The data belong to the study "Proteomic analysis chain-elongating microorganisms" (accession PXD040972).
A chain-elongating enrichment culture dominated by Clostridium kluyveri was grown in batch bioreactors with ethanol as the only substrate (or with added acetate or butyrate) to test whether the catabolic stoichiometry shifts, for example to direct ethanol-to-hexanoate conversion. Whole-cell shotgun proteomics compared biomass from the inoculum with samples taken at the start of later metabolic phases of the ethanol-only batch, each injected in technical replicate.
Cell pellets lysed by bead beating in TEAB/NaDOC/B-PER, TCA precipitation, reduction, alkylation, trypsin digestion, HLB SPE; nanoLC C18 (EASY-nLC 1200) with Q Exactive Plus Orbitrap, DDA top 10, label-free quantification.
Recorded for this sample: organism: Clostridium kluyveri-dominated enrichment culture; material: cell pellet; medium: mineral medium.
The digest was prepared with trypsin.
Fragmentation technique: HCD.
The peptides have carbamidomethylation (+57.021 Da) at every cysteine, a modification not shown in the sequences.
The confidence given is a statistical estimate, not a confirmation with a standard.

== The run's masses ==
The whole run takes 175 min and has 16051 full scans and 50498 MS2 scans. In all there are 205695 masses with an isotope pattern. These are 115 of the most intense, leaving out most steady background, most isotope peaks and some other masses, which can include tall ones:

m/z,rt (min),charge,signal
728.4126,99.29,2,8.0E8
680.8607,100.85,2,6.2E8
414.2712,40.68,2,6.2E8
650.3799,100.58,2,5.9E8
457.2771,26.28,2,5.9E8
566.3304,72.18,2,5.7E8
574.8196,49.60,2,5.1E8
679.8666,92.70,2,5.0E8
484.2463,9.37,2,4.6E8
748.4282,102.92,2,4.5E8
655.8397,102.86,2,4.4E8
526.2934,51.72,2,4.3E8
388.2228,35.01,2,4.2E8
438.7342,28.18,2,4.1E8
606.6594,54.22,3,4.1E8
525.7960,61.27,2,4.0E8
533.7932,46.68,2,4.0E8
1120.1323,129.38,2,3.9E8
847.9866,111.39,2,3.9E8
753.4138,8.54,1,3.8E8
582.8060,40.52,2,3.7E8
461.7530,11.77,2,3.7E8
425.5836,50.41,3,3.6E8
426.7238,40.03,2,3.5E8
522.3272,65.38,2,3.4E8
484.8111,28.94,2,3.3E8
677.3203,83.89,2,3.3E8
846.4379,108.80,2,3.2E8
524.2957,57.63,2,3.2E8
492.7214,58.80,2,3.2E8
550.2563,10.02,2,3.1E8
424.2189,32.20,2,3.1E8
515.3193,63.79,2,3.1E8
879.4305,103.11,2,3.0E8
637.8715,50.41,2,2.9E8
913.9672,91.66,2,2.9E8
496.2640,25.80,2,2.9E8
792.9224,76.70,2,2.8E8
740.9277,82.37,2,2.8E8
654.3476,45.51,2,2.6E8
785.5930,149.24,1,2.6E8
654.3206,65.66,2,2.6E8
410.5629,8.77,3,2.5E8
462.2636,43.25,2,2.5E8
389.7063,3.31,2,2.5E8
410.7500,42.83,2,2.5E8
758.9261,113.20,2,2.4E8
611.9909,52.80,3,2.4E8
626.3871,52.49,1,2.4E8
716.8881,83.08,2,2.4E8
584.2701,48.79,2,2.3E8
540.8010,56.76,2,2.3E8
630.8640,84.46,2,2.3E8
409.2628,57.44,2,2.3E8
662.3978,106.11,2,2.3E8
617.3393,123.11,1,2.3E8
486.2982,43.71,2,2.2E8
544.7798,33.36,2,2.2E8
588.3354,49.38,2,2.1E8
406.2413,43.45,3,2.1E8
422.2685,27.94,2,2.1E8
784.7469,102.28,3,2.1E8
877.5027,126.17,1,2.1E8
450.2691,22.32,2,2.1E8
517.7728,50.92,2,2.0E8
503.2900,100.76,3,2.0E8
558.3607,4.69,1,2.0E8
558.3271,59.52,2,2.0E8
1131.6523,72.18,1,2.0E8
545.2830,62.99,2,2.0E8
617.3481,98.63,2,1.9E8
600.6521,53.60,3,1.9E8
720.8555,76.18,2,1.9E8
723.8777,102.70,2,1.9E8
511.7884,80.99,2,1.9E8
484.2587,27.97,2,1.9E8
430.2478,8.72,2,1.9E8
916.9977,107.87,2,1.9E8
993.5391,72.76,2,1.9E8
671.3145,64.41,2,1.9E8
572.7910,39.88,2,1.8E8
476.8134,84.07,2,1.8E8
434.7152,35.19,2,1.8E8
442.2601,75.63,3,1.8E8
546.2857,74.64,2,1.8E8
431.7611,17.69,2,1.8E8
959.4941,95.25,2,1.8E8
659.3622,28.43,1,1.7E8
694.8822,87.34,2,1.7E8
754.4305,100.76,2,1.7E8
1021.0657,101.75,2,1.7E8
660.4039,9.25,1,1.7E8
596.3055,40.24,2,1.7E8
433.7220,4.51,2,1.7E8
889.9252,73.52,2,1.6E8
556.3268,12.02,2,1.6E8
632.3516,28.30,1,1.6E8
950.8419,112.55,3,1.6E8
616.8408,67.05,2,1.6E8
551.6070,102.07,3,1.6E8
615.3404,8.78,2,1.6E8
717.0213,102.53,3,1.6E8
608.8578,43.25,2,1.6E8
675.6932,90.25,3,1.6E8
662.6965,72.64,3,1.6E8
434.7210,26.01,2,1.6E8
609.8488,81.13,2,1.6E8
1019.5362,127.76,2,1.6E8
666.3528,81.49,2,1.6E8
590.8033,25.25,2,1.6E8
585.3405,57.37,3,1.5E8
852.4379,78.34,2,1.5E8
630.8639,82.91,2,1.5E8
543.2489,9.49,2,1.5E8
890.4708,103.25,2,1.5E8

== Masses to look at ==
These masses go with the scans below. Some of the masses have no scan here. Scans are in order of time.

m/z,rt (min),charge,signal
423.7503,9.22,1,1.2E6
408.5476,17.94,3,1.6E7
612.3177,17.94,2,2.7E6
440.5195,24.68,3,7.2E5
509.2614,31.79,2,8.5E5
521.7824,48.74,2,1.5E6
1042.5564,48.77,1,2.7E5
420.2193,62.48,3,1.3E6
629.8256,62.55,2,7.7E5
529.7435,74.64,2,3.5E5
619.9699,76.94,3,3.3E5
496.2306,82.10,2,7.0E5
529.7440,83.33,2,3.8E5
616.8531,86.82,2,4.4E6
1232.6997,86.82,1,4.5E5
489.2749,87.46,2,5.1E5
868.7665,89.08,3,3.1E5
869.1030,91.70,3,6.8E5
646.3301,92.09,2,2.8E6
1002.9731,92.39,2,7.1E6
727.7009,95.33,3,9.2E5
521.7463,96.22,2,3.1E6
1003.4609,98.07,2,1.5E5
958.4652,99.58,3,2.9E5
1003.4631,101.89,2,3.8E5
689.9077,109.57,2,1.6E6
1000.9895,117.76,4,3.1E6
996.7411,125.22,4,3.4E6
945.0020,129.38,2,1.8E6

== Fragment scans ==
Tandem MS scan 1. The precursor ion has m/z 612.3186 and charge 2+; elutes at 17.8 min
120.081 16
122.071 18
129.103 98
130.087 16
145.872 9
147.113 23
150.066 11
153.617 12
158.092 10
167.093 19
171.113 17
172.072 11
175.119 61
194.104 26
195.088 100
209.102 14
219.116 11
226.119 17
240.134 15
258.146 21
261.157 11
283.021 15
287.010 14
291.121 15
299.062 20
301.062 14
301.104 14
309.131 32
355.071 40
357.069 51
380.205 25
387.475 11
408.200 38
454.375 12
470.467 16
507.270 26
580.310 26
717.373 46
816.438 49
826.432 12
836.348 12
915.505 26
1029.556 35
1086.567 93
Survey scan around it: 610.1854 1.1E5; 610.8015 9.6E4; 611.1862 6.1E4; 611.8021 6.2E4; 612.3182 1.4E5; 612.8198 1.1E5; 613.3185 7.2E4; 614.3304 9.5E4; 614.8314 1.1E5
Labelled peaks:
  175.12 y1
  580.31 y4
  717.37 y5
  816.44 y6
  915.51 y7
  1029.56 y8
  1086.57 y9
  195.09 b2
  309.13 b3
  408.20 b4
  507.27 b5
  158.09 y1-NH3
  291.12 b3-H2O
  167.09 a2
  380.21 a4
  172.07 GN internal
Interpretation: HGNVVHLYER (0.99)

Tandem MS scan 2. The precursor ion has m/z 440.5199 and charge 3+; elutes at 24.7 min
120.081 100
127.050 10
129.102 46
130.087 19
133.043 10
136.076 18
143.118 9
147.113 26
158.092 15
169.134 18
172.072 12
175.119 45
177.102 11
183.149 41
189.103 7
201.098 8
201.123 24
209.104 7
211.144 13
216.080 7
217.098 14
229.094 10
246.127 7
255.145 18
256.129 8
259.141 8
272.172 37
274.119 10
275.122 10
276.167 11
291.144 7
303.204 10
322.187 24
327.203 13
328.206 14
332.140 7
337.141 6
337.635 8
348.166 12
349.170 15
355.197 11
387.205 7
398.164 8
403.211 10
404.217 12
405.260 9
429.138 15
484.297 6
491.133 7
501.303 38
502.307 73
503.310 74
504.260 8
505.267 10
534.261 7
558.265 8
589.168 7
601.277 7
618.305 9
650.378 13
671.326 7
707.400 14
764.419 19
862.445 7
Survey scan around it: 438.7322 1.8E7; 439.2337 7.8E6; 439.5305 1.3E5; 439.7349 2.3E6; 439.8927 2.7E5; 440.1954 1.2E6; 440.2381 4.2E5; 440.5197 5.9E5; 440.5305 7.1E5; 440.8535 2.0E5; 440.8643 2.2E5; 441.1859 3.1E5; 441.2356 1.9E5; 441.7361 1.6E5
Labelled peaks:
  175.12 y1
  272.17 y2
  403.21 y3
  504.26 y4
  618.31 y5
  429.14 b3
  589.17 b4
  158.09 y1-NH3
  255.15 y2-NH3
  601.28 y5-NH3
  133.04 a1
Interpretation: CMHCINTMPR (0.99)

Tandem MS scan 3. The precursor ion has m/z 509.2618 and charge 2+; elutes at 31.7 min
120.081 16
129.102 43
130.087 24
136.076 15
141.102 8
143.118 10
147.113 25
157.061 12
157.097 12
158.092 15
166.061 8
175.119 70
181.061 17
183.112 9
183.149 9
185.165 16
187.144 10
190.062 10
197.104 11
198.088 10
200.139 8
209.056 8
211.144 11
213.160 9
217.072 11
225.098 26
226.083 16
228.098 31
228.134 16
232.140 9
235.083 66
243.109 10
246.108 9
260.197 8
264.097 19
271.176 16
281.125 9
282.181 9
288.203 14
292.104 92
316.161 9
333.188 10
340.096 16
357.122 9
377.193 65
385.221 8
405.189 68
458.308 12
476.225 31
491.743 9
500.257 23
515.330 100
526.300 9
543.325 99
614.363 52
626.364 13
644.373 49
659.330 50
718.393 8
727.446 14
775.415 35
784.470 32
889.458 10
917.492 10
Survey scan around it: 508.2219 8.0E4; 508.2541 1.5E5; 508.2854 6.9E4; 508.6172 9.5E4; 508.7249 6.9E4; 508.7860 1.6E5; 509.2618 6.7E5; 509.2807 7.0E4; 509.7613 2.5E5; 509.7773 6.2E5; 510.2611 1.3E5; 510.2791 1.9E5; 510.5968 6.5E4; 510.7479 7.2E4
Labelled peaks:
  175.12 y1
  288.20 y2
  458.31 y4
  515.33 y5
  644.37 y6
  775.42 y7
  889.46 y8
  243.11 b2
  158.09 y1-NH3
  271.18 y2-NH3
  626.36 y6-H2O
  225.10 b2-H2O
  226.08 b2-NH3
  357.12 b3-NH3
  500.26 precursor-H2O++
  228.13 GGI internal
Interpretation: QNMEGGIIR (0.99)

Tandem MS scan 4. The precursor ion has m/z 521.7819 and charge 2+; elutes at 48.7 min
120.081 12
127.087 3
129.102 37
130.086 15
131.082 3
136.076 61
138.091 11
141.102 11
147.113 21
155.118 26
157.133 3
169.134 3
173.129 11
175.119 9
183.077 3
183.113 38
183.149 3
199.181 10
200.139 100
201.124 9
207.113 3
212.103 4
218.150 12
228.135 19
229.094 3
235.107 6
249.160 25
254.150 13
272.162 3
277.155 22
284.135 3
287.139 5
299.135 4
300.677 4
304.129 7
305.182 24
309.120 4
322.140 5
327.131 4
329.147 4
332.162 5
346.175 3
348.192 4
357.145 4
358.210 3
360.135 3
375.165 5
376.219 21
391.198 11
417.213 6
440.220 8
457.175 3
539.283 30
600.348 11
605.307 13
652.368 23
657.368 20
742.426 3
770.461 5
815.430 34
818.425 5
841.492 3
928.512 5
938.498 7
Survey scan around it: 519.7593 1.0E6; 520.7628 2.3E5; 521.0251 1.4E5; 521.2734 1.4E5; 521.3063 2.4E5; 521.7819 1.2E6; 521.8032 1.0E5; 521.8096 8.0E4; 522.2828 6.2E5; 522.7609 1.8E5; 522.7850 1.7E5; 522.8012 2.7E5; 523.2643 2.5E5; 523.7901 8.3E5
Labelled peaks:
  147.11 y1
  218.15 y2
  305.18 y3
  376.22 y4
  539.28 y5
  652.37 y6
  815.43 y7
  928.51 y8
  228.14 b2
  391.20 b3
  129.10 y1-H2O
  130.09 y1-NH3
  201.12 y2-NH3
  358.21 y4-H2O
  200.14 a2
  207.11 YA-CO internal
  235.11 YA internal
  249.16 LY-CO internal
  277.16 LY internal
  304.13 YAS-H2O internal
  322.14 YAS internal
  348.19 LYA internal
  440.22 YLY internal
  136.08 immonium Y
Interpretation: NLYLYASAK (0.99)
Further peaks fit a co-eluting peptide: LSALGPGGLTR (2+), giving y1 175.12, b3 272.16, y6 600.35, y7 657.37, y9 841.49

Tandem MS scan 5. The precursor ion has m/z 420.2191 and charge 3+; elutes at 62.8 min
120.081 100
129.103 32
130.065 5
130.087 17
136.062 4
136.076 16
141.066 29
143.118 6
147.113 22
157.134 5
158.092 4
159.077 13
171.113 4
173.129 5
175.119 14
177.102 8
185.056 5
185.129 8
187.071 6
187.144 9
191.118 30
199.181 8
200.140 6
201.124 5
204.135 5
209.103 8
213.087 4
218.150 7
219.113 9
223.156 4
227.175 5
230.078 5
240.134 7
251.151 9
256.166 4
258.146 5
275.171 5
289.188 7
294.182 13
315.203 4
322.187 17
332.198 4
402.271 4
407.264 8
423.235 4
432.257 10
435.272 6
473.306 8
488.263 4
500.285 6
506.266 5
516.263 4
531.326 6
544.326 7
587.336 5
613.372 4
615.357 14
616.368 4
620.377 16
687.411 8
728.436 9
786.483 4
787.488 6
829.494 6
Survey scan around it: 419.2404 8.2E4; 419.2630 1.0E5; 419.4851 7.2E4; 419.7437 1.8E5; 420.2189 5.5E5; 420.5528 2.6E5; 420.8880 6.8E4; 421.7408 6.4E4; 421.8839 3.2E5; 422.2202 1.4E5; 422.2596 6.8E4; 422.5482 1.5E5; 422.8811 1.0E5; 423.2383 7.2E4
Labelled peaks:
  147.11 y1
  294.18 y2
  407.26 y3
  204.14 y3++
  544.33 y4
  615.36 y5
  728.44 y6
  829.49 y7
  187.07 b2
  129.10 y1-H2O
  130.09 y1-NH3
  159.08 a2
  322.19 LAH internal
  423.24 TLAH internal
  435.27 LAHL internal
  120.08 immonium F
Interpretation: ADNETLAHLFK (0.99)

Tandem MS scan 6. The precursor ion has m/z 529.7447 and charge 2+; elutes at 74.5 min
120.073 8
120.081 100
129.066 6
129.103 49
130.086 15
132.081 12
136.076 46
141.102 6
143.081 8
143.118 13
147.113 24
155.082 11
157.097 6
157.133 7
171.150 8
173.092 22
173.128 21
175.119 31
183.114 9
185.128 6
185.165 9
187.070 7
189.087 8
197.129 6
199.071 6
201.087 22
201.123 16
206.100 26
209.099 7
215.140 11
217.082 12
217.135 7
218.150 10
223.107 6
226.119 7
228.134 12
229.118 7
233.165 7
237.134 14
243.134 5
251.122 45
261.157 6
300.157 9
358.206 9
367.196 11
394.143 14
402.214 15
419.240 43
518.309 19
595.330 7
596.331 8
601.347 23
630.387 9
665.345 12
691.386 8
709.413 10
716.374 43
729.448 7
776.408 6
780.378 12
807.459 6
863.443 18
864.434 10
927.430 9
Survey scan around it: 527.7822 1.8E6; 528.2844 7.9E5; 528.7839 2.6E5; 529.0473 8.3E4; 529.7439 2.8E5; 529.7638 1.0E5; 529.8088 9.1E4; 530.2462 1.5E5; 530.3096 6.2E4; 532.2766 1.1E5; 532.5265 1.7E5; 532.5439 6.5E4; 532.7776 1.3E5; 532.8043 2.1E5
Labelled peaks:
  175.12 y1
  419.24 y3
  518.31 y4
  665.35 y5
  780.38 y6
  394.14 b3
  402.21 y3-NH3
  601.35 y5-CH4SO
  716.37 y6-CH4SO
  863.44 y7-CH4SO
  251.12 a2
  120.08 immonium F
Interpretation: MFDM(+15.99)VPFR (0.99)

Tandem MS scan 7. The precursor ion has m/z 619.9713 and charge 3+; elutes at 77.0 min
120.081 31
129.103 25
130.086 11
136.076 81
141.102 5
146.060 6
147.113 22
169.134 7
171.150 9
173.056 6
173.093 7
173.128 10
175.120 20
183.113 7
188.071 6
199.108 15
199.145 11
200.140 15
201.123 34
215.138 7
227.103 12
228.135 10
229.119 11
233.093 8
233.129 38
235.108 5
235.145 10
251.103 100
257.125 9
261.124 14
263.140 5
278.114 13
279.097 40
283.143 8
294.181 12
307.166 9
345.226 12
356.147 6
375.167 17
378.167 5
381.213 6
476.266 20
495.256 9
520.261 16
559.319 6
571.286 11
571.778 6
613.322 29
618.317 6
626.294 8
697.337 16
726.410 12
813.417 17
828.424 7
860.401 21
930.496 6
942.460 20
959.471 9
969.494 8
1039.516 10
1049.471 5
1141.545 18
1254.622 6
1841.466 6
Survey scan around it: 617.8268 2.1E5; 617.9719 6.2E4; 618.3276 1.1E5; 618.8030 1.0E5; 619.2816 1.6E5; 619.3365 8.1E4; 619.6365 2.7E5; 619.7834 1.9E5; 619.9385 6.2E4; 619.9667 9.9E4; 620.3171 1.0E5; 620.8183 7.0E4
Labelled peaks:
  175.12 y1
  345.23 y3
  476.27 y4
  613.32 y5
  307.17 y5++
  726.41 y6
  969.49 y8
  1141.55 y10
  1254.62 y11
  229.12 b2
  201.12 a2
  375.17 PYN internal
  136.08 immonium Y
Interpretation: VEPYNLGDNEIHMAVR picked at isotope +1 (0.99)

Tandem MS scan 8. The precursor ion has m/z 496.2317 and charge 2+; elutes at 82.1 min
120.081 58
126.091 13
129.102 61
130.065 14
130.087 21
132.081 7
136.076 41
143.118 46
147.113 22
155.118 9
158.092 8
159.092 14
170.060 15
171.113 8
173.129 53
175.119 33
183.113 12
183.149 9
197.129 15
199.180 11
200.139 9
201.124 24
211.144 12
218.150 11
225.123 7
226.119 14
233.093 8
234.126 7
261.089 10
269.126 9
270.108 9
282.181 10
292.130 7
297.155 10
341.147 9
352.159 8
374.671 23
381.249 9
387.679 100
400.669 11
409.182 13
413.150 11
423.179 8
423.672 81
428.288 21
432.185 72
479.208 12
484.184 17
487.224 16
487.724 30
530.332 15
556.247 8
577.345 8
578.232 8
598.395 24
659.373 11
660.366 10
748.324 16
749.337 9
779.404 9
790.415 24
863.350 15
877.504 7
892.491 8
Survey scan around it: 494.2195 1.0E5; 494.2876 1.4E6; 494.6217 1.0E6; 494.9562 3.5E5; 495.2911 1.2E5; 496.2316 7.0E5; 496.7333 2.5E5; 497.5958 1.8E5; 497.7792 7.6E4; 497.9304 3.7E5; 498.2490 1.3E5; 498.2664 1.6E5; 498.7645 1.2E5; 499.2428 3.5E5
Labelled peaks: none made
Interpretation: no peptide assigned

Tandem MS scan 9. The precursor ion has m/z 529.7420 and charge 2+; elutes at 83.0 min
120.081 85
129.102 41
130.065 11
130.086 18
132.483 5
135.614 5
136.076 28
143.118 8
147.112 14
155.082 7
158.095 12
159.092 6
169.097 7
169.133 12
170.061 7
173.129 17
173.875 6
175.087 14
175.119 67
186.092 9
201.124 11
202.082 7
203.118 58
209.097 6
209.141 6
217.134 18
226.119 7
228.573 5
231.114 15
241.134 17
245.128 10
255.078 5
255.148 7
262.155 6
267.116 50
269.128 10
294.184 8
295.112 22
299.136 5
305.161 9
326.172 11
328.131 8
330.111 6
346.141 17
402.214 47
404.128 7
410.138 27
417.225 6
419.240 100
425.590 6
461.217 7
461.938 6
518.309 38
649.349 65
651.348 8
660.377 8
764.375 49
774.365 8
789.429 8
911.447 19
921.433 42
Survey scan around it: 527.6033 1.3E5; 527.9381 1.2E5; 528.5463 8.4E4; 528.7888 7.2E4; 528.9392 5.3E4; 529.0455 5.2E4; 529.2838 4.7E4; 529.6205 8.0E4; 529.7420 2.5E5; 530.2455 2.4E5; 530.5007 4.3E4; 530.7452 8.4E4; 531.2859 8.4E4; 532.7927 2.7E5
Same precursor as scan 6, but 9 min later. A modification may sit on another residue here, which would move the fragments between the two sites. Shared peaks include that scan's y1, y3 and y4.
Labelled peaks:
  175.12 y1
  419.24 y3
  518.31 y4
  649.35 y5
  764.38 y6
  911.45 y7
  295.11 b2
  410.14 b3
  158.10 y1-NH3
  305.16 y2-NH3
  402.21 y3-NH3
  231.11 b2-CH4SO
  346.14 b3-CH4SO
  267.12 a2
  217.13 PF-CO internal
  245.13 PF internal
  120.08 immonium F
Interpretation: M(+15.99)FDMVPFR (0.99)

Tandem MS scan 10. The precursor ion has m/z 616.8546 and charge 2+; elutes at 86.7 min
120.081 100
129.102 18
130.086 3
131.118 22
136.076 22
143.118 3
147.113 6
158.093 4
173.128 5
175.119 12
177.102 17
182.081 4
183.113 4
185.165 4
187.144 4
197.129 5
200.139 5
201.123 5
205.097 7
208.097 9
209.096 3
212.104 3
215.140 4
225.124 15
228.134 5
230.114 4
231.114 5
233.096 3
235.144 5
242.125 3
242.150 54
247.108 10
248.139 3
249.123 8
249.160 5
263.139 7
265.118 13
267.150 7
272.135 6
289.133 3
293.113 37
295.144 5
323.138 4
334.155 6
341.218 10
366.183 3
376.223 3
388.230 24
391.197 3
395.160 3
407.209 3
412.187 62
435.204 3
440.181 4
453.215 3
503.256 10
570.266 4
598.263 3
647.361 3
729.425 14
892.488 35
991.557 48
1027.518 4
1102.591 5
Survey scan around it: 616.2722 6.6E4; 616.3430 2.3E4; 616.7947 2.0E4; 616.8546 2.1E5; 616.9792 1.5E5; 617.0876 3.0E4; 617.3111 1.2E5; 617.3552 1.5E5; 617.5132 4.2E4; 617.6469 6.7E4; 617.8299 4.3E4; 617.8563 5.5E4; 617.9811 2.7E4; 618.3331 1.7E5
Labelled peaks:
  175.12 y1
  388.23 y3
  503.26 y4
  729.43 y6
  892.49 y7
  991.56 y8
  242.15 b2
  341.22 b3
  158.09 y1-NH3
  272.14 y2-NH3
  1102.59 y9-NH3
  225.12 b2-NH3
  376.22 VYI internal
  391.20 QVY internal
  136.08 immonium Y
Interpretation: IQVYILDVNR (0.99)

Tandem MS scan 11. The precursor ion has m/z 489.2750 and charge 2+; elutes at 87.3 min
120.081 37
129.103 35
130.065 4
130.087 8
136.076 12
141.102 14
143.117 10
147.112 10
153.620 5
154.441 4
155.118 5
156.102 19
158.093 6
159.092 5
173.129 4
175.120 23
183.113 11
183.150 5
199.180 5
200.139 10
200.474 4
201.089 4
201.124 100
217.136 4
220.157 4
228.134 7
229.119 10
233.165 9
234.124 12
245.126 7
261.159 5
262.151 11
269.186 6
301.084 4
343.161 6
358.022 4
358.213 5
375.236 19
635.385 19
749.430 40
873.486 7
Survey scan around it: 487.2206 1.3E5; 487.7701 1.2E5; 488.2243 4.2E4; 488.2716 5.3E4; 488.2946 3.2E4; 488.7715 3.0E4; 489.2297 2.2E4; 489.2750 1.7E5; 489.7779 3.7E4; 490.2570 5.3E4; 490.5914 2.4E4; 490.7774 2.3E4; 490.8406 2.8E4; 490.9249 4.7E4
Labelled peaks:
  175.12 y1
  262.15 y2
  375.24 y3
  635.39 y5
  749.43 y6
  229.12 b2
  343.16 b3
  158.09 y1-NH3
  245.13 y2-NH3
  358.21 y3-NH3
  201.12 a2
  200.14 IN-CO internal
  228.13 IN internal
  233.17 FL-CO internal
  261.16 FL internal
  120.08 immonium F
Interpretation: DINFLLSR (0.95)

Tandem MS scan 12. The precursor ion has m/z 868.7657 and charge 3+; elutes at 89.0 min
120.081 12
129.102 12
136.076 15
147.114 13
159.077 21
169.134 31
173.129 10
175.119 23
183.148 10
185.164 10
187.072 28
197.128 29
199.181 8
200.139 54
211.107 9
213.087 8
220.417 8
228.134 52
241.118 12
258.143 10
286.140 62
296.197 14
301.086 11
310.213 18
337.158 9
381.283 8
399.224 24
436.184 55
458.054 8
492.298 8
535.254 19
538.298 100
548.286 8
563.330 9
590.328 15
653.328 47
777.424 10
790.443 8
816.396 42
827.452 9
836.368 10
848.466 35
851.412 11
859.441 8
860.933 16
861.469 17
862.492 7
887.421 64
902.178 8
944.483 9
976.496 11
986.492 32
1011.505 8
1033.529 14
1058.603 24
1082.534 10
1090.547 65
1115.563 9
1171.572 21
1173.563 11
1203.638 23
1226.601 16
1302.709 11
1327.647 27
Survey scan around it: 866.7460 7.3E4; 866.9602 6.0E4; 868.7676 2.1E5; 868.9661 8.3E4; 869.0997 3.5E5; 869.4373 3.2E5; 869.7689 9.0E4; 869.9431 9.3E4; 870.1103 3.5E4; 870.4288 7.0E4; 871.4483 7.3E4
Labelled peaks:
  175.12 y1
  538.30 y4
  653.33 y5
  816.40 y6
  887.42 y7
  986.49 y8
  1171.57 y10
  187.07 b2
  286.14 b3
  399.22 b4
  777.42 b7
  848.47 b8
  1058.60 b10
  859.44 b17++
  976.50 b19++
  159.08 a2
  258.14 a3
  200.14 QV-CO internal
  228.13 QV internal
  136.08 immonium Y
Interpretation: DAVLIQHAPIGCGTGQVAYN(+0.98)SIYR (0.99)

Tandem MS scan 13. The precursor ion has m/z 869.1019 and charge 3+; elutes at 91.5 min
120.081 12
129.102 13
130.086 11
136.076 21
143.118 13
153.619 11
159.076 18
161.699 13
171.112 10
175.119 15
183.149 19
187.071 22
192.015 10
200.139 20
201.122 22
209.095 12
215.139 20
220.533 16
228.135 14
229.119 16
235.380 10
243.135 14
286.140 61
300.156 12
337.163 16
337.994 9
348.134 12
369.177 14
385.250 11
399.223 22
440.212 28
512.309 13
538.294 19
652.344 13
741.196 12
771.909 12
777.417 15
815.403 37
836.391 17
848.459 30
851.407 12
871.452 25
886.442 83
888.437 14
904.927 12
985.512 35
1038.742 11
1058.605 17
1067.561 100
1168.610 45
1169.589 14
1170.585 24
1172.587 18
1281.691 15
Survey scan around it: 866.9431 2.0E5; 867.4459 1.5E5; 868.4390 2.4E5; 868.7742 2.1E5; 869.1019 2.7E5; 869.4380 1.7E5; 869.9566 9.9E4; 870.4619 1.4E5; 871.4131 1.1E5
Labelled peaks:
  175.12 y1
  538.29 y4
  652.34 y5
  815.40 y6
  886.44 y7
  985.51 y8
  1170.59 y10
  187.07 b2
  286.14 b3
  399.22 b4
  512.31 b5
  777.42 b7
  848.46 b8
  1058.61 b10
  904.93 y17-H2O++
  159.08 a2
  143.12 AV-CO internal
  171.11 AV internal
  200.14 QV-CO internal
  201.12 SI internal
  228.14 QV internal
  337.16 QHA internal
  136.08 immonium Y
Interpretation: DAVLIQHAPIGCGTGQVAYNSIYR picked at isotope +2 (0.85)

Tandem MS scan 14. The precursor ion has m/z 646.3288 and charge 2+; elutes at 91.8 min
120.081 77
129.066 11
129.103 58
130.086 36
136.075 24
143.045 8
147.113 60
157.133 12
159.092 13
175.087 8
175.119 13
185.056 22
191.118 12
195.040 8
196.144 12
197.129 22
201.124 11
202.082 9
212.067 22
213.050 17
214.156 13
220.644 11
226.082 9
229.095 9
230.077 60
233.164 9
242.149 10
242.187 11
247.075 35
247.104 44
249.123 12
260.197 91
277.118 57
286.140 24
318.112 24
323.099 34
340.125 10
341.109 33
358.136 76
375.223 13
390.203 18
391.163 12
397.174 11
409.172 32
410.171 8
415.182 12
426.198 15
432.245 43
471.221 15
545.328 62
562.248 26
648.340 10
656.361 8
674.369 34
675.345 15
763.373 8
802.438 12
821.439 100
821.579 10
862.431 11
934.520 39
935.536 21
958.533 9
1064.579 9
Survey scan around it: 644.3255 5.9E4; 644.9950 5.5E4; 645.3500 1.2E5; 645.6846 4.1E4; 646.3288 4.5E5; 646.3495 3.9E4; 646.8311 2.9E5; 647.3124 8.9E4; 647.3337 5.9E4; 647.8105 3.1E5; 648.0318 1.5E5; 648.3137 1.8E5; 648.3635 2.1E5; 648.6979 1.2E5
Labelled peaks:
  147.11 y1
  260.20 y2
  375.22 y3
  432.25 y4
  545.33 y5
  674.37 y6
  821.44 y7
  934.52 y8
  230.08 b2
  358.14 b3
  471.22 b4
  129.10 y1-H2O
  130.09 y1-NH3
  242.19 y2-H2O
  656.36 y6-H2O
  212.07 b2-H2O
  213.05 b2-NH3
  340.13 b3-H2O
  341.11 b3-NH3
  202.08 a2
  214.16 QI-CO internal
  242.15 QI internal
  249.12 FE-CO internal
  277.12 FE internal
  286.14 IGD internal
  390.20 IFE internal
  415.18 EIGD internal
  120.08 immonium F
Interpretation: DNQIFEIGDIK (0.99)

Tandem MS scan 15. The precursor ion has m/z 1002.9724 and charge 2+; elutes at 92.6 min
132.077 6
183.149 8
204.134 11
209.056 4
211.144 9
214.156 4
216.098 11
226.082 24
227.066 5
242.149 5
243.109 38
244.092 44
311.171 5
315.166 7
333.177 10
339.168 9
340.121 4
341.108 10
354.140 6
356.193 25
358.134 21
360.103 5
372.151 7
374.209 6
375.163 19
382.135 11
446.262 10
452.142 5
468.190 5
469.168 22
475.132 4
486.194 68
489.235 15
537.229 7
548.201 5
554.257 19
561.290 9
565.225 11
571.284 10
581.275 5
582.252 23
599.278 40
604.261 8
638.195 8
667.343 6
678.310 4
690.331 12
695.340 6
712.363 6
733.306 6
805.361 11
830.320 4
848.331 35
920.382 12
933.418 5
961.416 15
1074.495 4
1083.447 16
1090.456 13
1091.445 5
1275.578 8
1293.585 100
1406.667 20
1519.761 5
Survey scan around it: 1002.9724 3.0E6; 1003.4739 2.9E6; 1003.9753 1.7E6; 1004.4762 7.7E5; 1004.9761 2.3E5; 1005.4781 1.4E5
Labelled peaks:
  204.13 y2
  333.18 y3
  446.26 y4
  561.29 y5
  690.33 y6
  805.36 y7
  920.38 y8
  1083.45 y9
  1293.59 y11
  1406.67 y12
  1519.76 y13
  244.09 b2
  358.13 b3
  486.19 b4
  599.28 b5
  712.36 b6
  315.17 y3-H2O
  1275.58 y11-H2O
  226.08 b2-H2O
  227.07 b2-NH3
  340.12 b3-H2O
  341.11 b3-NH3
  469.17 b4-NH3
  582.25 b5-NH3
  695.34 b6-NH3
  216.10 a2
  571.28 a5
  183.15 IP-CO internal
  211.14 IP internal
  214.16 QI-CO internal
  242.15 QI internal
  243.11 NQ internal
  354.14 ENQ-H2O internal
  356.19 NQI internal
  360.10 DDE internal
  372.15 ENQ internal
  374.21 PLY internal
  475.13 DDED internal
  489.24 PLYD internal
  604.26 PLYDD internal
  733.31 PLYDDE internal
Interpretation: NENQIIPLYDDEDIEGK (0.99)

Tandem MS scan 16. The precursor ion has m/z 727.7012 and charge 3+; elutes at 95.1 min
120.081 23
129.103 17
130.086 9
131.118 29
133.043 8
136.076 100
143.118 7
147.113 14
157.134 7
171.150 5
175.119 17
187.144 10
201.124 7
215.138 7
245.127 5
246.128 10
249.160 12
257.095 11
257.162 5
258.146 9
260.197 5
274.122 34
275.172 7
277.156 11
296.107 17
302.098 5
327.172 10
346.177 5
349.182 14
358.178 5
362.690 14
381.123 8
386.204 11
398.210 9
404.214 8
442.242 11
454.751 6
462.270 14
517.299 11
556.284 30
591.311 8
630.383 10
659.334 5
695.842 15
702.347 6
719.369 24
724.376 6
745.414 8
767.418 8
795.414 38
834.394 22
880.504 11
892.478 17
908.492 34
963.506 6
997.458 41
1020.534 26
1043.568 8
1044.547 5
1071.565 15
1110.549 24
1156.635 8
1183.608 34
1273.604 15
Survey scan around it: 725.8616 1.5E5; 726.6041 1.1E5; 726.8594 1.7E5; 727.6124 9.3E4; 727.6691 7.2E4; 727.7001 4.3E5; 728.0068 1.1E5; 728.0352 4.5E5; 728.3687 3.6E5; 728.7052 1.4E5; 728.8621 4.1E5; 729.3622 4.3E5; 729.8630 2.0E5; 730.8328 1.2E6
Labelled peaks:
  175.12 y1
  349.18 y3
  462.27 y4
  591.31 y5
  719.37 y6
  834.39 y7
  997.46 y8
  1110.55 y9
  1273.60 y10
  442.24 b4
  556.28 b5
  327.17 b6++
  724.38 b7
  362.69 b7++
  795.41 b8
  398.21 b8++
  908.49 b9
  454.75 b9++
  1071.57 b10
  245.13 y2-NH3
  702.35 y6-NH3
  767.42 a8
  880.50 a9
  1043.57 a10
  201.12 LS internal
  249.16 LY-CO internal
  277.16 LY internal
  136.08 immonium Y
Interpretation: RIGDNPAALYLYDQELSSR (0.99)

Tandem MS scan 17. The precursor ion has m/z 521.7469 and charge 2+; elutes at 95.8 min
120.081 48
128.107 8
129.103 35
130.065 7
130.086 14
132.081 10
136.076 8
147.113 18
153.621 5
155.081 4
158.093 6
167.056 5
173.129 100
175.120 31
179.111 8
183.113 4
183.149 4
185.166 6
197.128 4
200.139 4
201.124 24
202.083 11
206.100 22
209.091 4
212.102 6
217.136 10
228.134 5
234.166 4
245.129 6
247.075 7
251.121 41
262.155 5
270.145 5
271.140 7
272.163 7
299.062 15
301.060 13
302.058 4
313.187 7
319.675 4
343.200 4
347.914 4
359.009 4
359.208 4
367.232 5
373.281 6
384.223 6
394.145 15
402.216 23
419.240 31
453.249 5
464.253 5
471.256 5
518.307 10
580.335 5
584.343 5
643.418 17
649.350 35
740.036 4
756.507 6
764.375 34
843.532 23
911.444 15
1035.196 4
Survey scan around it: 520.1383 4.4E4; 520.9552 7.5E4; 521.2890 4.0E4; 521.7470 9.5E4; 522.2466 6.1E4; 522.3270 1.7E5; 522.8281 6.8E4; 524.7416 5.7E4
Against scan 9, the neutral mass is about 15.99 Da lighter. Shared peaks include that scan's y1, y3, y4, y5, y6 and y7. Shifted by that mass: scan 9's b3 to 394.15.
Labelled peaks:
  175.12 y1
  419.24 y3
  518.31 y4
  649.35 y5
  764.38 y6
  911.44 y7
  394.15 b3
  158.09 y1-NH3
  402.22 y3-NH3
  251.12 a2
  120.08 immonium F
Interpretation: MFDMVPFR (0.99)

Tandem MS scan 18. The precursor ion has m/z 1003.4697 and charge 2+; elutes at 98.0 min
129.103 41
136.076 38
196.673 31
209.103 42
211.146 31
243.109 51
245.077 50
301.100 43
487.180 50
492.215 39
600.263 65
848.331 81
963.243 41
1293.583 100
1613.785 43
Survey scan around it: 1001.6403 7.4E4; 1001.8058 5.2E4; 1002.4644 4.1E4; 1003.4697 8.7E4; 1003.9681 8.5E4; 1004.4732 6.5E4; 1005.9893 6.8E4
Compared with scan 15, this peptide measures about 0.99 Da heavier. Shared peaks include that scan's y11. Moved by the same mass: that scan's b4 to 487.18, b5 to 600.26.
Labelled peaks:
  1293.58 y11
  245.08 b2
  487.18 b4
  600.26 b5
  129.10 y1-H2O
  211.15 IP internal
  243.11 NQ internal
  136.08 immonium Y
Interpretation: N(+0.98)ENQIIPLYDDEDIEGK (0.80)

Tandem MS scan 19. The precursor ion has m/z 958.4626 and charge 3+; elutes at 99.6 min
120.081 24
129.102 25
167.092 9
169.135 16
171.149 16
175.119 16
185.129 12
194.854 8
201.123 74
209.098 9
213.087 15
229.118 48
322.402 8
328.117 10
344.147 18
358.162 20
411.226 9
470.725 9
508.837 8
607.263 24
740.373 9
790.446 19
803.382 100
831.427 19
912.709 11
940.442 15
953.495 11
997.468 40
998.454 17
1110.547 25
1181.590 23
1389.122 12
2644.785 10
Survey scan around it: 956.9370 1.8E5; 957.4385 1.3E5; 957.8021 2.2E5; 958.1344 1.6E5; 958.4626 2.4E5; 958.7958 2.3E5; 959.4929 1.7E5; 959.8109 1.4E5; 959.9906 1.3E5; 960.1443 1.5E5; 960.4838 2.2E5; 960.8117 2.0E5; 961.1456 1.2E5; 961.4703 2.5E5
Labelled peaks:
  175.12 y1
  607.26 y6
  803.38 y8
  940.44 y9
  470.73 y9++
  997.47 y10
  1110.55 y11
  1181.59 y12
  740.37 y16++
  229.12 b2
  358.16 b3
  201.12 a2
  185.13 AI internal
  120.08 immonium F
Interpretation: DLEFDMSKVNVN(+0.98)GGAIALGHPVGCSGAR picked at isotope +1 (0.75) or DLEFDMSKVNVNGGAIALGHPVGCSGAR picked at isotope +2 (0.10) or DLEFDMSKVN(+0.98)VNGGAIALGHPVGCSGAR picked at isotope +1 (0.05)
Either deamidation, or the instrument picked a heavier isotope.

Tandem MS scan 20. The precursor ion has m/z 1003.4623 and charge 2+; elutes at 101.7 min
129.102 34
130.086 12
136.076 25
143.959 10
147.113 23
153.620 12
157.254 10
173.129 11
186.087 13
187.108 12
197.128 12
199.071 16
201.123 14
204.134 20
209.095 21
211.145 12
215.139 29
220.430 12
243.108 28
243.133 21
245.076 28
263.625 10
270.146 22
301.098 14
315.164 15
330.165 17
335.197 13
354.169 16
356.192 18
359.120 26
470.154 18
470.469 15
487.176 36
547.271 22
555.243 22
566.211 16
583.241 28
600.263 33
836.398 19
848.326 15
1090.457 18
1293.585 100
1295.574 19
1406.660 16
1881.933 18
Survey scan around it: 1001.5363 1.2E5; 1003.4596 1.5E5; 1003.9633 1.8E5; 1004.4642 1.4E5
Relative to scan 15, this peptide measures about 0.98 Da heavier. The peaks in common include that scan's y2, y11 and y12. Moved by the same mass: that scan's b2 to 245.08, b3 to 359.12, b4 to 487.18, b5 to 600.26.
Labelled peaks:
  147.11 y1
  204.13 y2
  1293.59 y11
  1406.66 y12
  245.08 b2
  359.12 b3
  487.18 b4
  600.26 b5
  129.10 y1-H2O
  130.09 y1-NH3
  187.11 y2-NH3
  315.16 y3-H2O
  470.15 b4-NH3
  583.24 b5-NH3
  211.15 IP internal
  215.14 IE-CO internal
  243.11 NQ internal
  243.13 IE internal
  356.19 NQI internal
  136.08 immonium Y
Interpretation: N(+0.98)ENQIIPLYDDEDIEGK (0.85)

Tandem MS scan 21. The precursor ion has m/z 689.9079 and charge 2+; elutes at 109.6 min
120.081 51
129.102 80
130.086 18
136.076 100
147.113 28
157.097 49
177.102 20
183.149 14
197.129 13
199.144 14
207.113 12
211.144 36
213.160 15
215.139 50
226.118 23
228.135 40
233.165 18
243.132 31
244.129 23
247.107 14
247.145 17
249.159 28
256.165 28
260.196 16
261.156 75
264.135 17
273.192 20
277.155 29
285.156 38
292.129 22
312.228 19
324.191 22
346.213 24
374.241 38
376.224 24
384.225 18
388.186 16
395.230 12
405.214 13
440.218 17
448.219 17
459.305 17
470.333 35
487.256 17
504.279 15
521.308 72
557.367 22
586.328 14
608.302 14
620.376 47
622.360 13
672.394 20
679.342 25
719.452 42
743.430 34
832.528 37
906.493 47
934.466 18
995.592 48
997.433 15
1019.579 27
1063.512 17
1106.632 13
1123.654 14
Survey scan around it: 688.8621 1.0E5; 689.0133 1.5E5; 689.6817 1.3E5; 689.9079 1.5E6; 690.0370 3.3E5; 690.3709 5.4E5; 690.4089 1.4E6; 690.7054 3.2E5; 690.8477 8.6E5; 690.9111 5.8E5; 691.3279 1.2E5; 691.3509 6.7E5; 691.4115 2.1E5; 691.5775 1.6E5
Labelled peaks:
  147.11 y1
  261.16 y2
  374.24 y3
  521.31 y4
  620.38 y5
  719.45 y6
  832.53 y7
  995.59 y8
  1123.65 y9
  157.10 b2
  256.17 b3
  384.23 b4
  130.09 y1-NH3
  244.13 y2-NH3
  504.28 y4-NH3
  1106.63 y9-NH3
  129.10 a2
  199.14 VV internal
  213.16 IV internal
  228.14 VQ internal
  247.15 VF internal
  249.16 YI-CO internal
  264.14 QY-CO internal
  277.16 YI internal
  285.16 GVQ internal
  292.13 QY internal
  312.23 IVV internal
  346.21 VVF internal
  376.22 YIV internal
  405.21 QYI internal
  448.22 GVQY internal
  120.08 immonium F
  136.08 immonium Y
Interpretation: VGVQYIVVFLNK (0.99)

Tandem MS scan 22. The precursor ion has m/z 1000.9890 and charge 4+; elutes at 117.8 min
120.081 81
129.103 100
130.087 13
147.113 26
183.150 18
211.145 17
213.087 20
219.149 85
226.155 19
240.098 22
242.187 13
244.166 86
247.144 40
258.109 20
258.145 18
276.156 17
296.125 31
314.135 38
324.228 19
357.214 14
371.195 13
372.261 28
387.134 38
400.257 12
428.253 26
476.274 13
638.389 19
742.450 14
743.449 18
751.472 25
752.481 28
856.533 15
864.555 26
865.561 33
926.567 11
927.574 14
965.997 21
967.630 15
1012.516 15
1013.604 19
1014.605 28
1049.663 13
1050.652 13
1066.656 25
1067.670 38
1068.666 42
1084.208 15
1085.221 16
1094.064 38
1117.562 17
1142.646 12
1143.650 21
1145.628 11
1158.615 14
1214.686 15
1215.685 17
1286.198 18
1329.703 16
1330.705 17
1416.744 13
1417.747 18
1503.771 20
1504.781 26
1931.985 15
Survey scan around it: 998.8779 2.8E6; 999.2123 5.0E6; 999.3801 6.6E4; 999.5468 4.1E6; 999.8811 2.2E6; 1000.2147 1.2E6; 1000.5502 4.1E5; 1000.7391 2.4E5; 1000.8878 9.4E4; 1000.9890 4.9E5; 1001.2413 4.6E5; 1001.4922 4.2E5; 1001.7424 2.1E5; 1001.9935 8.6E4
Labelled peaks:
  147.11 y1
  276.16 y2
  476.27 y4
  1094.06 y19++
  1084.21 y28+++
  247.14 b2
  129.10 y1-H2O
  130.09 y1-NH3
  258.15 y2-H2O
  357.21 y3-H2O
  1330.71 y11-H2O
  219.15 a2
  120.08 immonium F
Interpretation: FVEQM(+15.99)VSEFTENEVKPIAAEIDETERFPLETVEK picked at isotope +1 (0.30) or FVEQM(+15.99)VSEFTEN(+0.98)EVKPIAAEIDETERFPLETVEK (0.20)
Either deamidation, or the instrument picked a heavier isotope.

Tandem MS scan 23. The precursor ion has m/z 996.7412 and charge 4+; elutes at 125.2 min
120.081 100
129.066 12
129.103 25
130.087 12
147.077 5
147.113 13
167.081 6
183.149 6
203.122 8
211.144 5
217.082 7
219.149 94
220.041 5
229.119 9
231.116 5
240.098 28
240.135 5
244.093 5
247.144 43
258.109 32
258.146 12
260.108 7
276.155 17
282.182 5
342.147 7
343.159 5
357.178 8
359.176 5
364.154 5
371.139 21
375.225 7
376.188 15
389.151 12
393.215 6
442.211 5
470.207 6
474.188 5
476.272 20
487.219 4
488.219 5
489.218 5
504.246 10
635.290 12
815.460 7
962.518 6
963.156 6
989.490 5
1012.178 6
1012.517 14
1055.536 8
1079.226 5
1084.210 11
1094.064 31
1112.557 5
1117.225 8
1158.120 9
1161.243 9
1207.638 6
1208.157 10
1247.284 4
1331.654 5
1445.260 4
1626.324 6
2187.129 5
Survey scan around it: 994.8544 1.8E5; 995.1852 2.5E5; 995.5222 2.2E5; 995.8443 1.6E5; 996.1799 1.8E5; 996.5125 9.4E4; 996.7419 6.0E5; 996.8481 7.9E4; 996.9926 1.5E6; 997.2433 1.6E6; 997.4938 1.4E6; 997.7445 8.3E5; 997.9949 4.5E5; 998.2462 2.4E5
Labelled peaks:
  147.11 y1
  276.16 y2
  375.23 y3
  476.27 y4
  815.46 y7
  962.52 y8
  2187.13 y19
  1094.06 y19++
  1158.12 y20++
  1207.64 y21++
  963.16 y25+++
  1012.18 y26+++
  1084.21 y28+++
  1117.23 y29+++
  247.14 b2
  376.19 b3
  504.25 b4
  635.29 b5
  129.10 y1-H2O
  130.09 y1-NH3
  258.15 y2-H2O
  487.22 b4-NH3
  219.15 a2
  183.15 PI-CO internal
  203.12 MV-CO internal
  211.14 PI internal
  217.08 SE internal
  229.12 VE internal
  231.12 MV internal
  240.10 EQ-H2O internal
  244.09 EN internal
  258.11 EQ internal
  260.11 QM internal
  282.18 PIA internal
  343.16 NEV internal
  357.18 VEQ internal
  359.18 QMV internal
  364.15 SEF internal
  371.14 EQM-H2O internal
  389.15 EQM internal
  474.19 TENE internal
  488.22 VEQM internal
  120.08 immonium F
  1012.52 y26+++ isotope
Interpretation: FVEQMVSEFTENEVKPIAAEIDETERFPLETVEK (0.90)

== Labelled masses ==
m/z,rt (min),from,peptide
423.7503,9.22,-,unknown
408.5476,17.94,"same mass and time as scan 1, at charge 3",HGNVVHLYER
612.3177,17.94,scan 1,HGNVVHLYER
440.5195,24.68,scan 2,CMHCINTMPR
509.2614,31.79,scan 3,QNMEGGIIR
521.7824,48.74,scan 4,NLYLYASAK
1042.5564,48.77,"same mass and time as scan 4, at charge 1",NLYLYASAK
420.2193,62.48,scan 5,ADNETLAHLFK
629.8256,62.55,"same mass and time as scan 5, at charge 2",ADNETLAHLFK
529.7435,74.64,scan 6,MFDM(+15.99)VPFR
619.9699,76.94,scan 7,VEPYNLGDNEIHMAVR picked at isotope +1
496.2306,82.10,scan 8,unknown
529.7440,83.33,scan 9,M(+15.99)FDMVPFR
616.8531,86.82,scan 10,IQVYILDVNR
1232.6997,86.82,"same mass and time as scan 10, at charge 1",IQVYILDVNR
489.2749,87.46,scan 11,DINFLLSR
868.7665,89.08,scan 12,DAVLIQHAPIGCGTGQVAYN(+0.98)SIYR
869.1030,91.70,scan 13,DAVLIQHAPIGCGTGQVAYNSIYR picked at isotope +2
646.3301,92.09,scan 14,DNQIFEIGDIK
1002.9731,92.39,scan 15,NENQIIPLYDDEDIEGK
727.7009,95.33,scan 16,RIGDNPAALYLYDQELSSR
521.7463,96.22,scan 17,MFDMVPFR
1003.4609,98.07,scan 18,N(+0.98)ENQIIPLYDDEDIEGK (uncertain)
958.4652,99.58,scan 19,DLEFDMSKVNVN(+0.98)GGAIALGHPVGCSGAR picked at isotope +1 (uncertain)
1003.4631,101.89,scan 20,N(+0.98)ENQIIPLYDDEDIEGK
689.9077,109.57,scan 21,VGVQYIVVFLNK
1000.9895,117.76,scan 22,FVEQM(+15.99)VSEFTENEVKPIAAEIDETERFPLETVEK picked at isotope +1 (only a guess)
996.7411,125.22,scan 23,FVEQMVSEFTENEVKPIAAEIDETERFPLETVEK
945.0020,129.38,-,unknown